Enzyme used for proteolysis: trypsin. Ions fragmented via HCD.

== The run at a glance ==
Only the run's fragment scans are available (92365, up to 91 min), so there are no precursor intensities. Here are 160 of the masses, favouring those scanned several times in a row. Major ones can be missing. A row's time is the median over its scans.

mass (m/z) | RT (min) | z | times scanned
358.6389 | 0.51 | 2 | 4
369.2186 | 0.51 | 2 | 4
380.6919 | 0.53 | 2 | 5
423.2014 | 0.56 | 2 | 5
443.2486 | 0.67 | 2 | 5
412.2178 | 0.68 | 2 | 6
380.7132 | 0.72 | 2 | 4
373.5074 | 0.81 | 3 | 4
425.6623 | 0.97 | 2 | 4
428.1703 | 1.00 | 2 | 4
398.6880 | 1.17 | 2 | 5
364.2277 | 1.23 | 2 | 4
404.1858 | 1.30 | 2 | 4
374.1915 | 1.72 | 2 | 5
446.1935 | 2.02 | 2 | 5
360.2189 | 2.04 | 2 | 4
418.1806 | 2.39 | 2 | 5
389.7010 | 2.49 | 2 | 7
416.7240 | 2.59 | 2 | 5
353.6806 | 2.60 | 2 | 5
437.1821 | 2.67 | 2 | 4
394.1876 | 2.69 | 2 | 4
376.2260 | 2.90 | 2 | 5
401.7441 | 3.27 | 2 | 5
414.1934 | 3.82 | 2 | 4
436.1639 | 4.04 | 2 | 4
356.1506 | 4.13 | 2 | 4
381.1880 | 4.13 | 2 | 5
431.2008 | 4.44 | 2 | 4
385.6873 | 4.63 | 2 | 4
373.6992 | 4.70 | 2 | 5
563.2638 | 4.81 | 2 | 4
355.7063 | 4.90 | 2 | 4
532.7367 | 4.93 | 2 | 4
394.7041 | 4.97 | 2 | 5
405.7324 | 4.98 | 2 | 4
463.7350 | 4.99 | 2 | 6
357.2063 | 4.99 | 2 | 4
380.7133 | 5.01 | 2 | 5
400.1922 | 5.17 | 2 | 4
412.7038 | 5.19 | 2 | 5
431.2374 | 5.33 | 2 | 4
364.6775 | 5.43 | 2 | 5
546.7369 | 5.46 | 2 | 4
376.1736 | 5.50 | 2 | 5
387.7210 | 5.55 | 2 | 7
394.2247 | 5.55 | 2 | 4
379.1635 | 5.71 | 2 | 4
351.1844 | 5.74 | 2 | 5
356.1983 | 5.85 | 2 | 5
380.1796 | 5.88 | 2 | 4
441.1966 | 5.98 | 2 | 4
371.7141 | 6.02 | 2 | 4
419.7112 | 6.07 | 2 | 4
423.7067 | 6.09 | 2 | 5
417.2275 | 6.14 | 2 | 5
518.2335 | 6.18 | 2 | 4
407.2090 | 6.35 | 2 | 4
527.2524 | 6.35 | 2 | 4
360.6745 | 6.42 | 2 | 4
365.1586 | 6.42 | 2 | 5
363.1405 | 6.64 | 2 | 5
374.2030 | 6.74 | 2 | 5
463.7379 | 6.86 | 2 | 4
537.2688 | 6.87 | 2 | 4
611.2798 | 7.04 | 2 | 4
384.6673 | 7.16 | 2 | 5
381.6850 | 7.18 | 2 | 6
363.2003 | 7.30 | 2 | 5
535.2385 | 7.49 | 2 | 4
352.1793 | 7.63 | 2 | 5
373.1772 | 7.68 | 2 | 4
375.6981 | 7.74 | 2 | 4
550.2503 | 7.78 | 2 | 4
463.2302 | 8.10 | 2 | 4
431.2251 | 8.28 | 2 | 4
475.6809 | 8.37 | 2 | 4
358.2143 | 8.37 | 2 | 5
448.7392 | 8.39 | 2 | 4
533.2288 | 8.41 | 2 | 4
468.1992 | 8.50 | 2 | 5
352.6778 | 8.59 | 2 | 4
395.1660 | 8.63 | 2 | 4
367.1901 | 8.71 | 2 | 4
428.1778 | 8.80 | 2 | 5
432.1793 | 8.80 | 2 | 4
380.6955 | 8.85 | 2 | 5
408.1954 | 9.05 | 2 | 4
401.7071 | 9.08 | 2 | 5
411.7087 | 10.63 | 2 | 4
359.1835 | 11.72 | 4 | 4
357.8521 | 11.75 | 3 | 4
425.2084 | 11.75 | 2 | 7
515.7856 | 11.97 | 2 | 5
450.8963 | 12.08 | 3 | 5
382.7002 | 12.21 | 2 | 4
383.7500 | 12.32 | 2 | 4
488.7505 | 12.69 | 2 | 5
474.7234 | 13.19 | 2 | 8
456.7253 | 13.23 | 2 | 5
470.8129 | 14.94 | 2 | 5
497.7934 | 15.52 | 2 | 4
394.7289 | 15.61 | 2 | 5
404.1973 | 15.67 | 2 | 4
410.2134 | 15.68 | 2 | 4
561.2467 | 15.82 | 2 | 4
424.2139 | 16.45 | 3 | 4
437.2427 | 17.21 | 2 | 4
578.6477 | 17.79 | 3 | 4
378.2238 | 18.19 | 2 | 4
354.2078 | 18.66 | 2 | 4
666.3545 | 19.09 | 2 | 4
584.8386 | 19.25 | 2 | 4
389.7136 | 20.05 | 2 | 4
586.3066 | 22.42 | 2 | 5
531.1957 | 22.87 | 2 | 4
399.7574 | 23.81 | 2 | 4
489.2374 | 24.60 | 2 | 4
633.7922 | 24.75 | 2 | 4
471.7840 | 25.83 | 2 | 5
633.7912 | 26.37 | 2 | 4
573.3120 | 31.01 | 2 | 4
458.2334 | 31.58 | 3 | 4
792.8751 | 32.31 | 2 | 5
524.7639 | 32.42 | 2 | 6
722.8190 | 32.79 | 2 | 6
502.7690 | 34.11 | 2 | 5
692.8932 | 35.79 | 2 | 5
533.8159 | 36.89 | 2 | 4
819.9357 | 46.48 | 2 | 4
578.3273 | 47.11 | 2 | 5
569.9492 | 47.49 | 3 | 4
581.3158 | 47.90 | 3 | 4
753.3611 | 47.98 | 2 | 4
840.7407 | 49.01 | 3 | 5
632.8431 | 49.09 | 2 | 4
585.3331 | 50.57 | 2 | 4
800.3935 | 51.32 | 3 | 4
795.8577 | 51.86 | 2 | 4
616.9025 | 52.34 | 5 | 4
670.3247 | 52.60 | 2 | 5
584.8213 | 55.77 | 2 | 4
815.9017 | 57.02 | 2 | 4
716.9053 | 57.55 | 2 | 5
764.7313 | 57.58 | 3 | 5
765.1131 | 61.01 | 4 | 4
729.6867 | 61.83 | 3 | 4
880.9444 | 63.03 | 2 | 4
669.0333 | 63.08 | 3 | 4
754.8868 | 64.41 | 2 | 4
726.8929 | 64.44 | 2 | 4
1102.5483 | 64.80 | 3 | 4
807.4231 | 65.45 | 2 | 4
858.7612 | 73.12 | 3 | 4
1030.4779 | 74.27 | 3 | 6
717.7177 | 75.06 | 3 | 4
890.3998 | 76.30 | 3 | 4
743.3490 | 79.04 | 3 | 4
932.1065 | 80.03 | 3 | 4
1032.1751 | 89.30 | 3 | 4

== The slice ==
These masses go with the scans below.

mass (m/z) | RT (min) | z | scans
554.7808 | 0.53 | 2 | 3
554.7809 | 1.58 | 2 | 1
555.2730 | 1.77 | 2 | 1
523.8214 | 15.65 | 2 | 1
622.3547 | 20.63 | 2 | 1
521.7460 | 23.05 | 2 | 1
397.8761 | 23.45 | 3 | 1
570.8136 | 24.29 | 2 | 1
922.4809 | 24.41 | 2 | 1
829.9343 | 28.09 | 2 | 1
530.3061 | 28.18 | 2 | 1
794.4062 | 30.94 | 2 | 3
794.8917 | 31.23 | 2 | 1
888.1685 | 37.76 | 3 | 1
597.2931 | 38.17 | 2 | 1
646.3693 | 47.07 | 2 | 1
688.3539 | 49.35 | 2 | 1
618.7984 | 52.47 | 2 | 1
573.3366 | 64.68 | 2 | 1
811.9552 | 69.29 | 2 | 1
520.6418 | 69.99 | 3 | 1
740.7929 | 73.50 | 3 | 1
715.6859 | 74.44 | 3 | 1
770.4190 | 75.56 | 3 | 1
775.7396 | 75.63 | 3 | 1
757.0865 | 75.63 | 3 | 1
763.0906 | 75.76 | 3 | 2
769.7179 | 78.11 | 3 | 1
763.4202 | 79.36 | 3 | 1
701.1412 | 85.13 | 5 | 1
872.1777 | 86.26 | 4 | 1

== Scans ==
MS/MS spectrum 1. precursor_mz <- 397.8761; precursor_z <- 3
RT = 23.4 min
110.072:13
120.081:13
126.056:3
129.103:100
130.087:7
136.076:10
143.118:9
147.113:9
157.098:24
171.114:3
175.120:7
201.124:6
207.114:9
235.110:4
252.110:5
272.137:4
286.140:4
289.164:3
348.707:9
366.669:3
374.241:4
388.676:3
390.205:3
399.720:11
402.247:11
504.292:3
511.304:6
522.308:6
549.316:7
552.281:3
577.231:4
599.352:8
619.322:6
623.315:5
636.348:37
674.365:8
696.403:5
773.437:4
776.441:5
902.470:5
Call: none found

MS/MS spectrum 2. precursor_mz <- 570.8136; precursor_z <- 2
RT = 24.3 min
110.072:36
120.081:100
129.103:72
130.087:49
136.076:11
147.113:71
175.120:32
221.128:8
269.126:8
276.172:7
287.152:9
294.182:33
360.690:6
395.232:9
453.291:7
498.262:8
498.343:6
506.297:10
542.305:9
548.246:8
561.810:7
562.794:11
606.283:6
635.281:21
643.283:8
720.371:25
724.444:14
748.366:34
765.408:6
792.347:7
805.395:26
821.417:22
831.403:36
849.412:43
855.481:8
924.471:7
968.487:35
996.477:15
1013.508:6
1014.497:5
Call: ERMPEPIIR, probability 0.90
Ions assigned: 175.120: y1, 269.126: b2-NH3, 498.343: y4, 506.297: y8(2+), 561.810: precursor-H2O(2+), 643.283: b5, 724.444: y6, 855.481: y7

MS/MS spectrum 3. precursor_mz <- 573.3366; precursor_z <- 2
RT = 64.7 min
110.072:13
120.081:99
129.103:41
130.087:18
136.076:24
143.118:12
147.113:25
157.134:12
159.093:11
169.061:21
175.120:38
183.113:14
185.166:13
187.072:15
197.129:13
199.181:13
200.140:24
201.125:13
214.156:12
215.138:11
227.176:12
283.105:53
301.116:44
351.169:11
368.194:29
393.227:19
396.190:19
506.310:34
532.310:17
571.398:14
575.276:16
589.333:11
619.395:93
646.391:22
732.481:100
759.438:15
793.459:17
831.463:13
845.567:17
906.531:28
Call: EGNIILIFAR, probability 0.99
Ions assigned: 120.081: immonium F, 169.061: b2-H2O, 175.120: y1, 187.072: b2, 199.181: int(II-CO), 227.176: int(II), 283.105: b3-H2O, 301.116: b3, 393.227: y3, 396.190: b4-H2O, 506.310: y4, 619.395: y5, 732.481: y6, 845.567: y7

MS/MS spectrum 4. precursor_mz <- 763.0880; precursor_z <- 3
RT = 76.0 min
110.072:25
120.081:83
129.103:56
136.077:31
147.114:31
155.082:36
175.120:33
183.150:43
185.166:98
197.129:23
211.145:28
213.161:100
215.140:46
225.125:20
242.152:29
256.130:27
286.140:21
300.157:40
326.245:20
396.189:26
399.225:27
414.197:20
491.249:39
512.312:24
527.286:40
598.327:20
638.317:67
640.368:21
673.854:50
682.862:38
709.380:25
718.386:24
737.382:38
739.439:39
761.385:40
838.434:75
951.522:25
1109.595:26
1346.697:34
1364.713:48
Call: LVIADVAGLAPGTGTLTVFTNEK, probability 0.99
Ions assigned: 120.081: immonium F, 129.103: y1-H2O, 147.114: y1, 155.082: int(PG), 185.166: a2, 197.129: int(TL-H2O), 213.161: b2, 215.140: int(TL), 242.152: int(AGL), 256.130: int(PGT), 286.140: int(ADV), 300.157: int(IAD), 326.245: b3, 399.225: int(VIAD), 414.197: int(PGTGT), 491.249: y4, 512.312: b5, 527.286: int(PGTGTL), 638.317: y5, 673.854: y13-H2O(2+), 682.862: y13(2+), 709.380: y14-H2O(2+), 737.382: y6, 739.439: b8, 838.434: y7, 951.522: y8, 1109.595: y10, 1346.697: y13-H2O, 1364.713: y13

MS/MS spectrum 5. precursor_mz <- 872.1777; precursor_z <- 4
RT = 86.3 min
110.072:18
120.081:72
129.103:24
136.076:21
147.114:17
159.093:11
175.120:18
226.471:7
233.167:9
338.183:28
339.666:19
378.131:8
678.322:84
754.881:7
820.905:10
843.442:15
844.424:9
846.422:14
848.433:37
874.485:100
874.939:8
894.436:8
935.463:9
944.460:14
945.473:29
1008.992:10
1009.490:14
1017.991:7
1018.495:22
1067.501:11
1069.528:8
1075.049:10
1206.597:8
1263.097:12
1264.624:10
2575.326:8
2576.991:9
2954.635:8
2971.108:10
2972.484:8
Call: VLDFFSHVPESLHMFTFLFDDIGIPQDYR, probability 0.90
Ions assigned: 110.072: immonium H, 120.081: immonium F, 136.076: immonium Y, 175.120: y1, 338.183: y2, 339.666: y5(2+), 378.131: int(FDD), 678.322: y5, 754.881: b13(2+), 846.422: b7, 848.433: y7, 935.463: b16-H2O(2+), 944.460: b16(2+), 945.473: b8, 1008.992: b17-H2O(2+), 1009.490: b17-H2O(2+) M+1, 1017.991: b17(2+), 1263.097: b21(2+)

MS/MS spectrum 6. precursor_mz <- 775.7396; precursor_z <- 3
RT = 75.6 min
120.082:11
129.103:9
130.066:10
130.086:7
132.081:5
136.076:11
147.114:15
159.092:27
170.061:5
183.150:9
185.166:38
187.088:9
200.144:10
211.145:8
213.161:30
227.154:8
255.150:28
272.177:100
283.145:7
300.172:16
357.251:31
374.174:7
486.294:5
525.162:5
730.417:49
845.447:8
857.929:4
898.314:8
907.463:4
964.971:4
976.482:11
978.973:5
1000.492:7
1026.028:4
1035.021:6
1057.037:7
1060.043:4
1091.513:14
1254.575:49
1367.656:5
Call: no confident match

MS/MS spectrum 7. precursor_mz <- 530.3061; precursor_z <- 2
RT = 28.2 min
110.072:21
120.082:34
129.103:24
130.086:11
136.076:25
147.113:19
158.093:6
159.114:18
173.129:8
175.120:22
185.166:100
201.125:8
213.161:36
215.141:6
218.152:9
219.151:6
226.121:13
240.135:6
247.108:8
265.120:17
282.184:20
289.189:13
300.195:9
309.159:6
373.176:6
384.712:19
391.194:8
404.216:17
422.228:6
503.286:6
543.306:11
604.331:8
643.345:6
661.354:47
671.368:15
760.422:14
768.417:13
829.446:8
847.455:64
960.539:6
Call: VLSVGTVDAAK, probability 0.70; alternatively VISVGTVDAAK, probability 0.30
Ions assigned for the leading candidate: 129.103: y1-H2O, 130.086: y1-NH3, 147.113: y1, 185.166: a2, 201.125: y2-NH3, 213.161: b2, 218.152: y2, 282.184: b3-H2O, 289.189: y3, 300.195: b3, 373.176: int(GTVD), 404.216: y4, 503.286: y5, 604.331: y6, 643.345: y7-H2O, 661.354: y7, 760.422: y8, 829.446: y9-H2O, 847.455: y9, 960.539: y10

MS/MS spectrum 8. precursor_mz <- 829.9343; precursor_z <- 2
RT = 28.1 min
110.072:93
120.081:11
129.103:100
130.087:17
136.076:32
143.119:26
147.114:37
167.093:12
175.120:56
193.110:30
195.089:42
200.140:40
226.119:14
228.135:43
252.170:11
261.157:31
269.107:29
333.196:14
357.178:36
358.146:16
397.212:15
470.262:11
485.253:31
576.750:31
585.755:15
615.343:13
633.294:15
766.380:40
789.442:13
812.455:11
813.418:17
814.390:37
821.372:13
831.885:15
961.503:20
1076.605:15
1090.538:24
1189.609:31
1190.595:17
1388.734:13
Call: NIEIVEGDGGAESIKK, probability 0.90
Ions assigned: 129.103: y1-H2O, 130.087: y1-NH3, 147.114: y1, 200.140: a2, 228.135: b2, 357.178: b3, 470.262: b4, 789.442: y8, 961.503: y10, 1090.538: y11, 1189.609: y12

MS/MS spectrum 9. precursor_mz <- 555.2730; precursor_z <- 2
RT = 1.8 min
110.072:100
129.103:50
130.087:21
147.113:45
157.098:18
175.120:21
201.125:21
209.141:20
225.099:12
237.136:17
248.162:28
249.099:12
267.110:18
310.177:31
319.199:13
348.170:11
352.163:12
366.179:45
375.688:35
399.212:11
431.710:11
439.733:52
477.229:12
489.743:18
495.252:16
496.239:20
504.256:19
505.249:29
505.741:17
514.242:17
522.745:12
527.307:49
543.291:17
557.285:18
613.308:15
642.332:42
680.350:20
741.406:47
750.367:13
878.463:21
Call: VGGTN[Deamidated]HSHATK, probability 0.95
Ions assigned: 110.072: immonium H, 129.103: a2, 130.087: y1-NH3, 147.113: y1, 157.098: b2, 248.162: y2, 319.199: y3, 477.229: y9(2+), 505.741: y10(2+), 543.291: y5, 680.350: y6

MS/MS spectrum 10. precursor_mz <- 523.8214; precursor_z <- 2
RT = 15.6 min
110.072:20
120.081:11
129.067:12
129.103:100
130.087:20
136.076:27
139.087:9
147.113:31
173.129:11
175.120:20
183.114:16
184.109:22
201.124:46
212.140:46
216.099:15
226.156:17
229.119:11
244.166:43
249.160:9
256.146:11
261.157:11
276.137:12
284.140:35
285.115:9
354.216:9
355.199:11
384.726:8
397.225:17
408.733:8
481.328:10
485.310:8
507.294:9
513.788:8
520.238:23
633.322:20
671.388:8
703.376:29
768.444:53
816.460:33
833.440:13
Call: KAKSFLQPK, probability 0.75
Ions assigned: 120.081: immonium F, 129.103: y1-H2O, 130.087: y1-NH3, 147.113: y1, 183.114: b2-NH3, 226.156: y2-H2O, 244.166: y2, 354.216: y3-H2O, 355.199: y3-NH3, 485.310: y4

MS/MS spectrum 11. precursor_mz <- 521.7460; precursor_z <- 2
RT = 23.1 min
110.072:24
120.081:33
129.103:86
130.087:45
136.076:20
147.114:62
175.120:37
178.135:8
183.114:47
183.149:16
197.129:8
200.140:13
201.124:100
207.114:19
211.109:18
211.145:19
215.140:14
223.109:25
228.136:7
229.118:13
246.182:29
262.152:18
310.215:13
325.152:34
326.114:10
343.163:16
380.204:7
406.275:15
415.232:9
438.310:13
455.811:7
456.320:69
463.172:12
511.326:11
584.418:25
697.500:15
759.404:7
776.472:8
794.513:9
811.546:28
Call: SYFETPNGK, probability 0.35
Ions assigned: 120.081: immonium F, 129.103: y1-H2O, 130.087: y1-NH3, 136.076: immonium Y, 147.114: y1, 223.109: a2, 415.232: y4

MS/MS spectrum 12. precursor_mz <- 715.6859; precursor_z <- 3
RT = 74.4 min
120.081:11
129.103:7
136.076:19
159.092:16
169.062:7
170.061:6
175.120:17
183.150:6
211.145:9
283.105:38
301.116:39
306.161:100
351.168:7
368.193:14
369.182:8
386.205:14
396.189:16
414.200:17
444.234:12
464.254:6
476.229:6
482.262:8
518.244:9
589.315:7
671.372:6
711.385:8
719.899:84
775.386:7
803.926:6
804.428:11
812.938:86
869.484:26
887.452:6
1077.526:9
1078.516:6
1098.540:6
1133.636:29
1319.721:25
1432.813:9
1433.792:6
Call: GSAYVISNYISNTWLWDR, probability 0.90
Ions assigned: 136.076: immonium Y, 159.092: immonium W, 175.120: y1, 476.229: y3, 589.315: y4, 775.386: y5, 1077.526: y8

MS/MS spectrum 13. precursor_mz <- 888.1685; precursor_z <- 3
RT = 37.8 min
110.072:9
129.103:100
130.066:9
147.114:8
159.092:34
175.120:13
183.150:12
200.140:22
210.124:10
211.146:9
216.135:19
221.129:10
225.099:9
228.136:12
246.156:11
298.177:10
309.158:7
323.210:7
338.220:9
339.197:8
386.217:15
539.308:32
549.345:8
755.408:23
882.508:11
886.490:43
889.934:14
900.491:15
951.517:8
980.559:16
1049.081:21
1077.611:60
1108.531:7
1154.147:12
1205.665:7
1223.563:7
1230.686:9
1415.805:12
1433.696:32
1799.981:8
Call: no reliable match

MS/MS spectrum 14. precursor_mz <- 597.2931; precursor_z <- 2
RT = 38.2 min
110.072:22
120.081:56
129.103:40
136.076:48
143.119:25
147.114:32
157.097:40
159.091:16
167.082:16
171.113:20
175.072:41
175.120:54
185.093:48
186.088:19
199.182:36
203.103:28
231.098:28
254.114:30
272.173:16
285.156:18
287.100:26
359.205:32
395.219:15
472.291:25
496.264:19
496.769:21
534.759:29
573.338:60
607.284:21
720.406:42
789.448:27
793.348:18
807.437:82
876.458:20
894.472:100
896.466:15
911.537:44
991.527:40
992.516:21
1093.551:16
Call: DSPSSFTLSPR, probability 0.99
Ions assigned: 120.081: immonium F, 157.097: int(SP-CO), 167.082: int(SP-H2O), 175.072: a2, 175.120: y1, 185.093: int(SP), 272.173: y2, 359.205: y3, 395.219: y7-H2O(2+), 472.291: y4, 496.264: y9(2+), 496.769: y9(2+) M+1, 573.338: y5, 720.406: y6, 807.437: y7, 876.458: y8-H2O, 894.472: y8, 991.527: y9

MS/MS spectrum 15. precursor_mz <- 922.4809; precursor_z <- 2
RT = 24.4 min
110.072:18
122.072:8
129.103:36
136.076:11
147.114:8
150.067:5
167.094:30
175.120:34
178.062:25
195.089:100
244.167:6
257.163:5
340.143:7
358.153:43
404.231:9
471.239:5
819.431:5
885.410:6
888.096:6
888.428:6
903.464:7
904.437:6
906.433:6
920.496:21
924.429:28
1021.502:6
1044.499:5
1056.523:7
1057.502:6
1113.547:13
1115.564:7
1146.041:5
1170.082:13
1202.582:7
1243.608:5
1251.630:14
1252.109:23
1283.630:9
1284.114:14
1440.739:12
Call: AGKFPSLVSHQESLESK, probability 0.90
Ions assigned: 110.072: immonium H, 129.103: y1-H2O, 147.114: y1, 257.163: b3, 404.231: b4, 1044.499: y9, 1440.739: y13

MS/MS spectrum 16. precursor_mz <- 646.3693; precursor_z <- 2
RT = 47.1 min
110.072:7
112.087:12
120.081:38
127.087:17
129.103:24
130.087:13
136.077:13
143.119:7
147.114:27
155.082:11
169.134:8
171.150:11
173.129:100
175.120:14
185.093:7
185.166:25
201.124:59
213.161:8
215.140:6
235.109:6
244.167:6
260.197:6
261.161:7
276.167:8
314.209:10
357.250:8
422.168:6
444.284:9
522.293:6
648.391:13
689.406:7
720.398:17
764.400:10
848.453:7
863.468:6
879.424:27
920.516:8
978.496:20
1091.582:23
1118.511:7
Call: no peptide assigned

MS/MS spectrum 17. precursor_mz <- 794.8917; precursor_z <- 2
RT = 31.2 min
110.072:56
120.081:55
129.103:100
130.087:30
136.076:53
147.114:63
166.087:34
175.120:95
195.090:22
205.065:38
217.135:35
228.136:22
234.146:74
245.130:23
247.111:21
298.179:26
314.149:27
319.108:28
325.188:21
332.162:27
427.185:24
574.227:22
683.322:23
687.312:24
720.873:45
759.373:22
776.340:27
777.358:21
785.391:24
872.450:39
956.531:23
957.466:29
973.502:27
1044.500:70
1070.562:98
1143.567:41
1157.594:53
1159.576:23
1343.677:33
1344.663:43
Call: FPSLVSHQESLESK with an M+1 precursor, probability 0.45
Ions assigned: 110.072: immonium H, 120.081: immonium F, 129.103: y1-H2O, 130.087: y1-NH3, 147.114: y1, 217.135: a2, 234.146: y2, 245.130: b2, 298.179: int(PSL), 314.149: b3-H2O, 332.162: b3, 720.873: y13(2+), 957.466: y8, 1044.500: y9, 1143.567: y10, 1343.677: y12

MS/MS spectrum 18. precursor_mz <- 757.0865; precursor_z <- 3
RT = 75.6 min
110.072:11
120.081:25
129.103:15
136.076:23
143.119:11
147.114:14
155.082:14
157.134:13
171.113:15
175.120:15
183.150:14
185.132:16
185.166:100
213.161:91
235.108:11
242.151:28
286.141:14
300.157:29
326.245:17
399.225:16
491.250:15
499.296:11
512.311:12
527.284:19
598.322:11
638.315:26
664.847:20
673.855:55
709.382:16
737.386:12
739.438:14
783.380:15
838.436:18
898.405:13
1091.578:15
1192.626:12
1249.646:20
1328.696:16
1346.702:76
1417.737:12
Compared with scan 4, the neutral mass is about 18.00 Da lighter. Shared peaks include that scan's b3, b5, b8, y1, y4, y5, y6 and y7. Moved by the same mass, divided by the ion's charge: that scan's y10 to 1091.578, y13 to 1346.702, y13(2+) to 673.855.
Call: LVIADVAGLAPGTGT[Dehydrated]LTVFTNEK, probability 0.80; alternatively LVIADVAGLAPGT[Dehydrated]GTLTVFTNEK, probability 0.05
Ions assigned for the leading candidate: 120.081: immonium F, 129.103: y1-H2O, 143.119: int(VA-CO), 147.114: y1, 155.082: int(PG), 171.113: int(VA), 185.166: a2, 213.161: b2, 242.151: int(AGL), 286.141: int(ADV), 300.157: int(IAD), 326.245: b3, 399.225: int(VIAD), 491.250: y4, 512.311: b5, 638.315: y5, 664.847: y13-H2O(2+), 673.855: y13(2+), 737.386: y6, 739.438: b8, 838.436: y7, 1091.578: y10, 1192.626: y11, 1249.646: y12, 1328.696: y13-H2O, 1346.702: y13, 1417.737: y14

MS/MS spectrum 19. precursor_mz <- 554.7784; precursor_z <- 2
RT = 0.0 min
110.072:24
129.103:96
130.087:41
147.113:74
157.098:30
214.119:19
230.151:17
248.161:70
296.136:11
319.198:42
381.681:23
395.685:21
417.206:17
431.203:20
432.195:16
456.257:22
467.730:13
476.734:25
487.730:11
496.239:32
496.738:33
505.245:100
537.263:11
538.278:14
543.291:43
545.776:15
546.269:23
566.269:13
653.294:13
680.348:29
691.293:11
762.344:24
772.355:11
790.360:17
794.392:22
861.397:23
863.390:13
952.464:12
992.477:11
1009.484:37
Against scan 9, this peptide measures about 0.99 Da lighter. Shared peaks include scan 9's b2, y1, y2, y3, y5 and y6. Moved by the same mass, divided by the ion's charge: scan 9's y9(2+) to 476.734, y10(2+) to 505.245.
Call: VGGTNHSHATK, probability 0.99
Ions assigned: 110.072: immonium H, 129.103: a2, 130.087: y1-NH3, 147.113: y1, 157.098: b2, 214.119: b3, 230.151: y2-H2O, 248.161: y2, 296.136: int(SHA), 319.198: y3, 395.685: b8(2+), 431.203: b9(2+), 456.257: y4, 467.730: y9-H2O(2+), 476.734: y9(2+), 496.239: y10-H2O(2+), 496.738: y10-H2O(2+) M+1, 505.245: y10(2+), 538.278: a6, 543.291: y5, 545.776: precursor-H2O(2+), 546.269: precursor-NH3(2+), 566.269: b6, 680.348: y6, 772.355: b8-H2O, 790.360: b8, 794.392: y7, 861.397: b9, 952.464: y9, 1009.484: y10

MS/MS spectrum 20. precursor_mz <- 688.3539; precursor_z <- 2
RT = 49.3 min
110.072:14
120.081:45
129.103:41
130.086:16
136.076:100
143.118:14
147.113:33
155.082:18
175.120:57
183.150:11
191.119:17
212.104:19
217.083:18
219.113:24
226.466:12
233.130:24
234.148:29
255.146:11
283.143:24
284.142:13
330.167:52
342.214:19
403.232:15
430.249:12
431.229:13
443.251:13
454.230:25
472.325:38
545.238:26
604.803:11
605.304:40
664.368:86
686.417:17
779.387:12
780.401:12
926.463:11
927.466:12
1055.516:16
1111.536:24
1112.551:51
Call: FAVEANNLSPWK, probability 0.90
Ions assigned: 120.081: immonium F, 129.103: y1-H2O, 130.086: y1-NH3, 147.113: y1, 191.119: a2, 219.113: b2, 430.249: y3

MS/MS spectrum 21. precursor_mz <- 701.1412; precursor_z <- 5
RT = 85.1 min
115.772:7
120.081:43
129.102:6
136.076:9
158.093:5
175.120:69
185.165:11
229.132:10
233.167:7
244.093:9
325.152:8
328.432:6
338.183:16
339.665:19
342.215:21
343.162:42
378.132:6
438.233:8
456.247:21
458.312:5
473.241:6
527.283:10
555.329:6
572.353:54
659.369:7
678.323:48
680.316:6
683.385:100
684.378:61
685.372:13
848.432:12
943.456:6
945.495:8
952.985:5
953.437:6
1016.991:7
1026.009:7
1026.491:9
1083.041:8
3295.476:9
Compared with scan 5, this peptide measures about 15.99 Da heavier. Recurring here: scan 5's y1, y2, y5, y5(2+) and y7.
Call: VLDFFSHVPESLHM[Oxidation]FTFLFDDIGIPQDYR, probability 0.60
Ions assigned: 120.081: immonium F, 136.076: immonium Y, 158.093: y1-NH3, 175.120: y1, 185.165: a2, 338.183: y2, 339.665: y5(2+), 378.132: int(FDD), 473.241: b8(2+), 678.323: y5, 848.432: y7, 943.456: b16-H2O(2+), 945.495: b8, 1016.991: b17-H2O(2+), 1026.009: b17(2+)

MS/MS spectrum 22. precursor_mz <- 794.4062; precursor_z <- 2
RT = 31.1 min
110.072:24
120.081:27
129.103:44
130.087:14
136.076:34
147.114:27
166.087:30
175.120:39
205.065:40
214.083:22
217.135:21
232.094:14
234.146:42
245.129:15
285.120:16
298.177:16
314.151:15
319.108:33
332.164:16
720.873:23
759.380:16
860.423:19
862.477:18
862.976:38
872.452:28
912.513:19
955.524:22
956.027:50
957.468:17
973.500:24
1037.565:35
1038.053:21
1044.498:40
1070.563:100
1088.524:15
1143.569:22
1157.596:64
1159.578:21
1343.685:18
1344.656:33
Call: FPSLVSHQESLESK, probability 0.99
Ions assigned: 110.072: immonium H, 120.081: immonium F, 129.103: y1-H2O, 130.087: y1-NH3, 147.114: y1, 217.135: a2, 234.146: y2, 245.129: b2, 298.177: int(PSL), 314.151: b3-H2O, 332.164: b3, 720.873: y13(2+), 957.468: y8, 1044.498: y9, 1143.569: y10, 1343.685: y12

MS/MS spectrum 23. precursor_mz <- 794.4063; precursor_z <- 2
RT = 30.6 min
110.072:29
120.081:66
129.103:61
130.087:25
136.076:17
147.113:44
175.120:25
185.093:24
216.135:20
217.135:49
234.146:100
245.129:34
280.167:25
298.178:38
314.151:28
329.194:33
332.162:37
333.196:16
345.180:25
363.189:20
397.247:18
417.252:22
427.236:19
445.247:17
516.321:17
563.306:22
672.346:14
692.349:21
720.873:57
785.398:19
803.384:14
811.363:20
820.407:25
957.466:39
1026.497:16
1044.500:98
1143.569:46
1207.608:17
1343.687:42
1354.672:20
Same precursor as scan 22. The peaks in common include that scan's b3, y1, y2, y8, y9, y10, y12 and y13(2+).
Call: FPSLVSHQESLESK, probability 0.99
Ions assigned: 110.072: immonium H, 120.081: immonium F, 129.103: y1-H2O, 130.087: y1-NH3, 147.113: y1, 185.093: int(PS), 216.135: y2-H2O, 217.135: a2, 234.146: y2, 245.129: b2, 280.167: int(PSL-H2O), 298.178: int(PSL), 314.151: b3-H2O, 332.162: b3, 345.180: y3-H2O, 363.189: y3, 397.247: int(PSLV), 417.252: a4, 427.236: b4-H2O, 445.247: b4, 563.306: y5, 672.346: y12(2+), 692.349: y6, 720.873: y13(2+), 785.398: precursor-H2O(2+), 803.384: y7-NH3, 820.407: y7, 957.466: y8, 1026.497: y9-H2O, 1044.500: y9, 1143.569: y10, 1207.608: b11-H2O, 1343.687: y12, 1354.672: b12

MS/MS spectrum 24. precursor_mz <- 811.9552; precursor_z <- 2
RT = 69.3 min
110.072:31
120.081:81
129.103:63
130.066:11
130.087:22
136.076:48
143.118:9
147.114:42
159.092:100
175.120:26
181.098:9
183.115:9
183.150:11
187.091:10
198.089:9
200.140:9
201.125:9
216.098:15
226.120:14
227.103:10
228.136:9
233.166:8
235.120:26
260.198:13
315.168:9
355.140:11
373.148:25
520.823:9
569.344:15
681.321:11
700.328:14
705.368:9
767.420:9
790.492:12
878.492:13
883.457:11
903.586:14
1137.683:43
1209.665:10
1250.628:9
Call: EGWLPHLFVGNLLK, probability 0.99
Ions assigned: 110.072: immonium H, 120.081: immonium F, 129.103: y1-H2O, 130.087: y1-NH3, 147.114: y1, 159.092: immonium W, 200.140: int(NL-CO), 228.136: int(NL), 235.120: int(PH), 260.198: y2, 355.140: b3-H2O, 373.148: b3, 520.823: y9(2+), 569.344: y10(2+), 790.492: y7, 1137.683: y10, 1250.628: b11

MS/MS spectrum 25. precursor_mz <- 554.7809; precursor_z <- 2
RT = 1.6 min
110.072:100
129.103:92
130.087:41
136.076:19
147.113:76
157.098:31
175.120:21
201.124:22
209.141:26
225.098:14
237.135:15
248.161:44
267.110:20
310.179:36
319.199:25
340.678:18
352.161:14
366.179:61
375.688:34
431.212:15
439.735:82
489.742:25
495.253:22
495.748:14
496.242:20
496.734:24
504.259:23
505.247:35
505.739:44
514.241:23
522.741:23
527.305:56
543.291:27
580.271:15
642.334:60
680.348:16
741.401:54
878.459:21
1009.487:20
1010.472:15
The same precursor as scan 19, but 2 min later. The peaks in common include scan 19's b2, y1, y2, y3, y5, y6, y10 and y10(2+).
Call: VGGTNHSHATK, probability 0.99
Ions assigned: 110.072: immonium H, 129.103: a2, 130.087: y1-NH3, 147.113: y1, 157.098: b2, 225.098: int(HS), 248.161: y2, 319.199: y3, 340.678: y6(2+), 496.242: y10-H2O(2+), 496.734: y10-NH3(2+), 505.247: y10(2+), 543.291: y5, 680.348: y6, 1009.487: y10

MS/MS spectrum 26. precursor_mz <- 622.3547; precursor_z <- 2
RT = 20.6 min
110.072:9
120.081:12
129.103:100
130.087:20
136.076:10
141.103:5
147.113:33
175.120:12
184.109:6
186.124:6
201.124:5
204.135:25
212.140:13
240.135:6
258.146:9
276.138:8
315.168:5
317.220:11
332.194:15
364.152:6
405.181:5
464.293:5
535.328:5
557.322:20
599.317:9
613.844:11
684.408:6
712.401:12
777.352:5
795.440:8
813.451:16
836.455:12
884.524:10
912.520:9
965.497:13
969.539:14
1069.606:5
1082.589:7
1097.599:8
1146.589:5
Call: RAEELITVGQK, probability 0.99
Ions assigned: 129.103: y1-H2O, 130.087: y1-NH3, 147.113: y1, 258.146: y2-NH3, 315.168: y3-NH3, 332.194: y3, 599.317: b5, 613.844: precursor-NH3(2+), 684.408: a6, 712.401: b6, 795.440: b7-H2O, 813.451: b7, 884.524: a8, 912.520: b8, 969.539: b9, 1069.606: a10, 1097.599: b10

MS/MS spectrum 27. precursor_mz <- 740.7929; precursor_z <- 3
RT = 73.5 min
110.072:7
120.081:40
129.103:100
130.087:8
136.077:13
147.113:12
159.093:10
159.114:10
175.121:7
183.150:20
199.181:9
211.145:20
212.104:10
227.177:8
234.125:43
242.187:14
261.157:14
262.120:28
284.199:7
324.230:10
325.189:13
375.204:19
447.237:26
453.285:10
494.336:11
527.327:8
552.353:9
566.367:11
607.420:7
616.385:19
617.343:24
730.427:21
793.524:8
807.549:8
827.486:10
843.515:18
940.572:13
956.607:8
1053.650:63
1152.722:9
Call: NFLKLPNIKVPLILGIWGGK, probability 0.99
Ions assigned: 120.081: immonium F, 129.103: y1-H2O, 130.087: y1-NH3, 147.113: y1, 159.093: immonium W, 183.150: int(LP-CO), 199.181: int(LI-CO), 211.145: int(LP), 212.104: int(PN), 227.177: int(LI), 234.125: a2, 242.187: int(LK), 261.157: y3, 262.120: b2, 284.199: int(ILG), 324.230: int(PLI), 325.189: int(LPN), 375.204: b3, 447.237: y4, 453.285: int(KLPN), 494.336: int(PLILG), 527.327: y10(2+), 552.353: int(PNIKV), 607.420: int(PLILGI), 616.385: b5, 617.343: y6, 730.427: y7, 793.524: b14-H2O(2+), 827.486: b7, 843.515: y8, 940.572: b8, 956.607: y9, 1053.650: y10, 1152.722: y11

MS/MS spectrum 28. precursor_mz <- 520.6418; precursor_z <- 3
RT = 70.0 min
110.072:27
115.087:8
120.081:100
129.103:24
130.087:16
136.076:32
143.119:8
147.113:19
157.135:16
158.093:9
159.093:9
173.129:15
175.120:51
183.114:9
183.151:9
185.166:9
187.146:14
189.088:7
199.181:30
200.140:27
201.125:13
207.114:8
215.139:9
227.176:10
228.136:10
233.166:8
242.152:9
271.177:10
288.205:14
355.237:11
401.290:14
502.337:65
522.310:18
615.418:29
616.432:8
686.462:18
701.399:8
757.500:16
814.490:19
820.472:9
Call: IIQFATEAAITILR, probability 0.99
Ions assigned: 120.081: immonium F, 158.093: y1-NH3, 175.120: y1, 187.146: int(IT-CO), 199.181: a2, 215.139: int(IT), 227.176: b2, 242.152: int(IQ), 271.177: y2-NH3, 288.205: y2, 355.237: b3, 401.290: y3, 502.337: y4, 615.418: y5, 686.462: y6, 757.500: y7

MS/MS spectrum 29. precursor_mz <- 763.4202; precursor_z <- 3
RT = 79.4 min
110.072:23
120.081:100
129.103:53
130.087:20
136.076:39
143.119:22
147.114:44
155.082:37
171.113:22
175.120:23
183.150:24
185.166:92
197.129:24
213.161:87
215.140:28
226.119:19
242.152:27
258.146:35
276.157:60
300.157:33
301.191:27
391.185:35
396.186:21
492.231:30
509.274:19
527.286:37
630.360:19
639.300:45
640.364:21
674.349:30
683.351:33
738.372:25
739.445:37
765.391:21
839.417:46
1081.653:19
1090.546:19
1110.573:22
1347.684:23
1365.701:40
Relative to scan 4, this peptide measures about 1.00 Da heavier. Recurring here: that scan's b2, b8 and y1. Shifted by that mass: scan 4's y5 to 639.300, y6 to 738.372, y7 to 839.417, y10 to 1110.573, y13 to 1365.701.
Call: LVIADVAGLAPGTGTLTVFTN[Deamidated]EK, probability 0.99
Ions assigned: 120.081: immonium F, 129.103: y1-H2O, 130.087: y1-NH3, 143.119: int(VA-CO), 147.114: y1, 155.082: int(PG), 171.113: int(VA), 185.166: a2, 197.129: int(TL-H2O), 213.161: b2, 215.140: int(TL), 226.119: int(APG), 242.152: int(AGL), 258.146: y2-H2O, 276.157: y2, 300.157: int(IAD), 391.185: y3, 492.231: y4, 527.286: y9(2+), 639.300: y5, 674.349: y13-H2O(2+), 683.351: y13(2+), 738.372: y6, 739.445: b8, 839.417: y7, 1110.573: y10, 1347.684: y13-H2O, 1365.701: y13

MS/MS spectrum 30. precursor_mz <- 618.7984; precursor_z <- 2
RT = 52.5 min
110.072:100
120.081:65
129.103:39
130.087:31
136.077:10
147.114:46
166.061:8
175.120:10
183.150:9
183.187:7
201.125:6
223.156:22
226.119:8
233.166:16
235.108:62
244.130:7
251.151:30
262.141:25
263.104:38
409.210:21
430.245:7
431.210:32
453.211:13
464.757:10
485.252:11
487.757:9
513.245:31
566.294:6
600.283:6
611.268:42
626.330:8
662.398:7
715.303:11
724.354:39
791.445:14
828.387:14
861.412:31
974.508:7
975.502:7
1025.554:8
Call: DFLHISDFDK, probability 0.99
Ions assigned: 110.072: immonium H, 120.081: immonium F, 129.103: y1-H2O, 130.087: y1-NH3, 147.114: y1, 201.125: int(IS), 223.156: int(LH-CO), 235.108: a2, 244.130: y2-H2O, 251.151: int(LH), 262.141: y2, 263.104: b2, 409.210: y3, 431.210: y7(2+), 453.211: int(HISD), 485.252: a4, 487.757: y8(2+), 513.245: b4, 611.268: y5, 626.330: b5, 724.354: y6, 828.387: b7, 861.412: y7, 974.508: y8

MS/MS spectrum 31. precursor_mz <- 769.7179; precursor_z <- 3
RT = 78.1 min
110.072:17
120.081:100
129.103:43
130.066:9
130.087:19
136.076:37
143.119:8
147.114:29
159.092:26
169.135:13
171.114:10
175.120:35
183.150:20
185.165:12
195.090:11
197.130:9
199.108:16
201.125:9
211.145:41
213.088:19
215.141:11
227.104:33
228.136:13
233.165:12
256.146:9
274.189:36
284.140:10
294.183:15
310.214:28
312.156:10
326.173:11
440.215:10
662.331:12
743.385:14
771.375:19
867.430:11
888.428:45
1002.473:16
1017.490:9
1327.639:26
Call: MDPDVPLVIPEVNPEAMADVR, probability 0.90
Ions assigned: 175.120: y1, 274.189: y2, 310.214: int(VPL), 312.156: int(PDV), 326.173: int(PEV), 440.215: int(PEVN), 662.331: y6, 867.430: b8, 888.428: y8, 1002.473: y9, 1327.639: y12

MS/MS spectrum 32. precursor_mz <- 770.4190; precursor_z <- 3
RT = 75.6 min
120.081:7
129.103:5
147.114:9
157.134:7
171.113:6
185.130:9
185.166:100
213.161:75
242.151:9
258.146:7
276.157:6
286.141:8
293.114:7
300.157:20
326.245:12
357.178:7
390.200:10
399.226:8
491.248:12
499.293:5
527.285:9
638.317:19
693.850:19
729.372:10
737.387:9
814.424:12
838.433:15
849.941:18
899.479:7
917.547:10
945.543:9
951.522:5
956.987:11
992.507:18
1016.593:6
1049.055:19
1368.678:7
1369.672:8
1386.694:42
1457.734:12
Call: unidentified

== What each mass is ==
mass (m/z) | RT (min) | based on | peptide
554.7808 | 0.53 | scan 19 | VGGTNHSHATK
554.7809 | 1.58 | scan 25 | VGGTNHSHATK
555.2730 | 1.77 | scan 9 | VGGTN[Deamidated]HSHATK
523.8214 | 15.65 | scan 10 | KAKSFLQPK (uncertain)
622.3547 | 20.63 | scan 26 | RAEELITVGQK
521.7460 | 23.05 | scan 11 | SYFETPNGK (only a guess)
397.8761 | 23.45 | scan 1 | unassigned
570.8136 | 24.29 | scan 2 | ERMPEPIIR
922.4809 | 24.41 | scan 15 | AGKFPSLVSHQESLESK
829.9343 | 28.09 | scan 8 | NIEIVEGDGGAESIKK
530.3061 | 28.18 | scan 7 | VLSVGTVDAAK (I or L uncertain)
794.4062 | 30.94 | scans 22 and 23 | FPSLVSHQESLESK
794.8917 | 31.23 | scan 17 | FPSLVSHQESLESK with an M+1 precursor (only a guess)
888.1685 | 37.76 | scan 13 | unassigned
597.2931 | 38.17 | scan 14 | DSPSSFTLSPR
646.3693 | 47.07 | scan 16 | unassigned
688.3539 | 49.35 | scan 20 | FAVEANNLSPWK
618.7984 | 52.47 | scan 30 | DFLHISDFDK
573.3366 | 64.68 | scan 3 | EGNIILIFAR
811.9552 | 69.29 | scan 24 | EGWLPHLFVGNLLK
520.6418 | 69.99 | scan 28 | IIQFATEAAITILR
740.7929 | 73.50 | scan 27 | NFLKLPNIKVPLILGIWGGK
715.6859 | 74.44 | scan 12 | GSAYVISNYISNTWLWDR
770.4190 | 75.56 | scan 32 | unassigned
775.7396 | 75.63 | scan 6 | unassigned
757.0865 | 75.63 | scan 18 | LVIADVAGLAPGTGT[Dehydrated]LTVFTNEK (site uncertain)
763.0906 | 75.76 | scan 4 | LVIADVAGLAPGTGTLTVFTNEK
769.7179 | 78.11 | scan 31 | MDPDVPLVIPEVNPEAMADVR
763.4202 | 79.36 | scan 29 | LVIADVAGLAPGTGTLTVFTN[Deamidated]EK
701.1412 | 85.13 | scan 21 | VLDFFSHVPESLHM[Oxidation]FTFLFDDIGIPQDYR (uncertain)
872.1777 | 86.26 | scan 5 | VLDFFSHVPESLHMFTFLFDDIGIPQDYR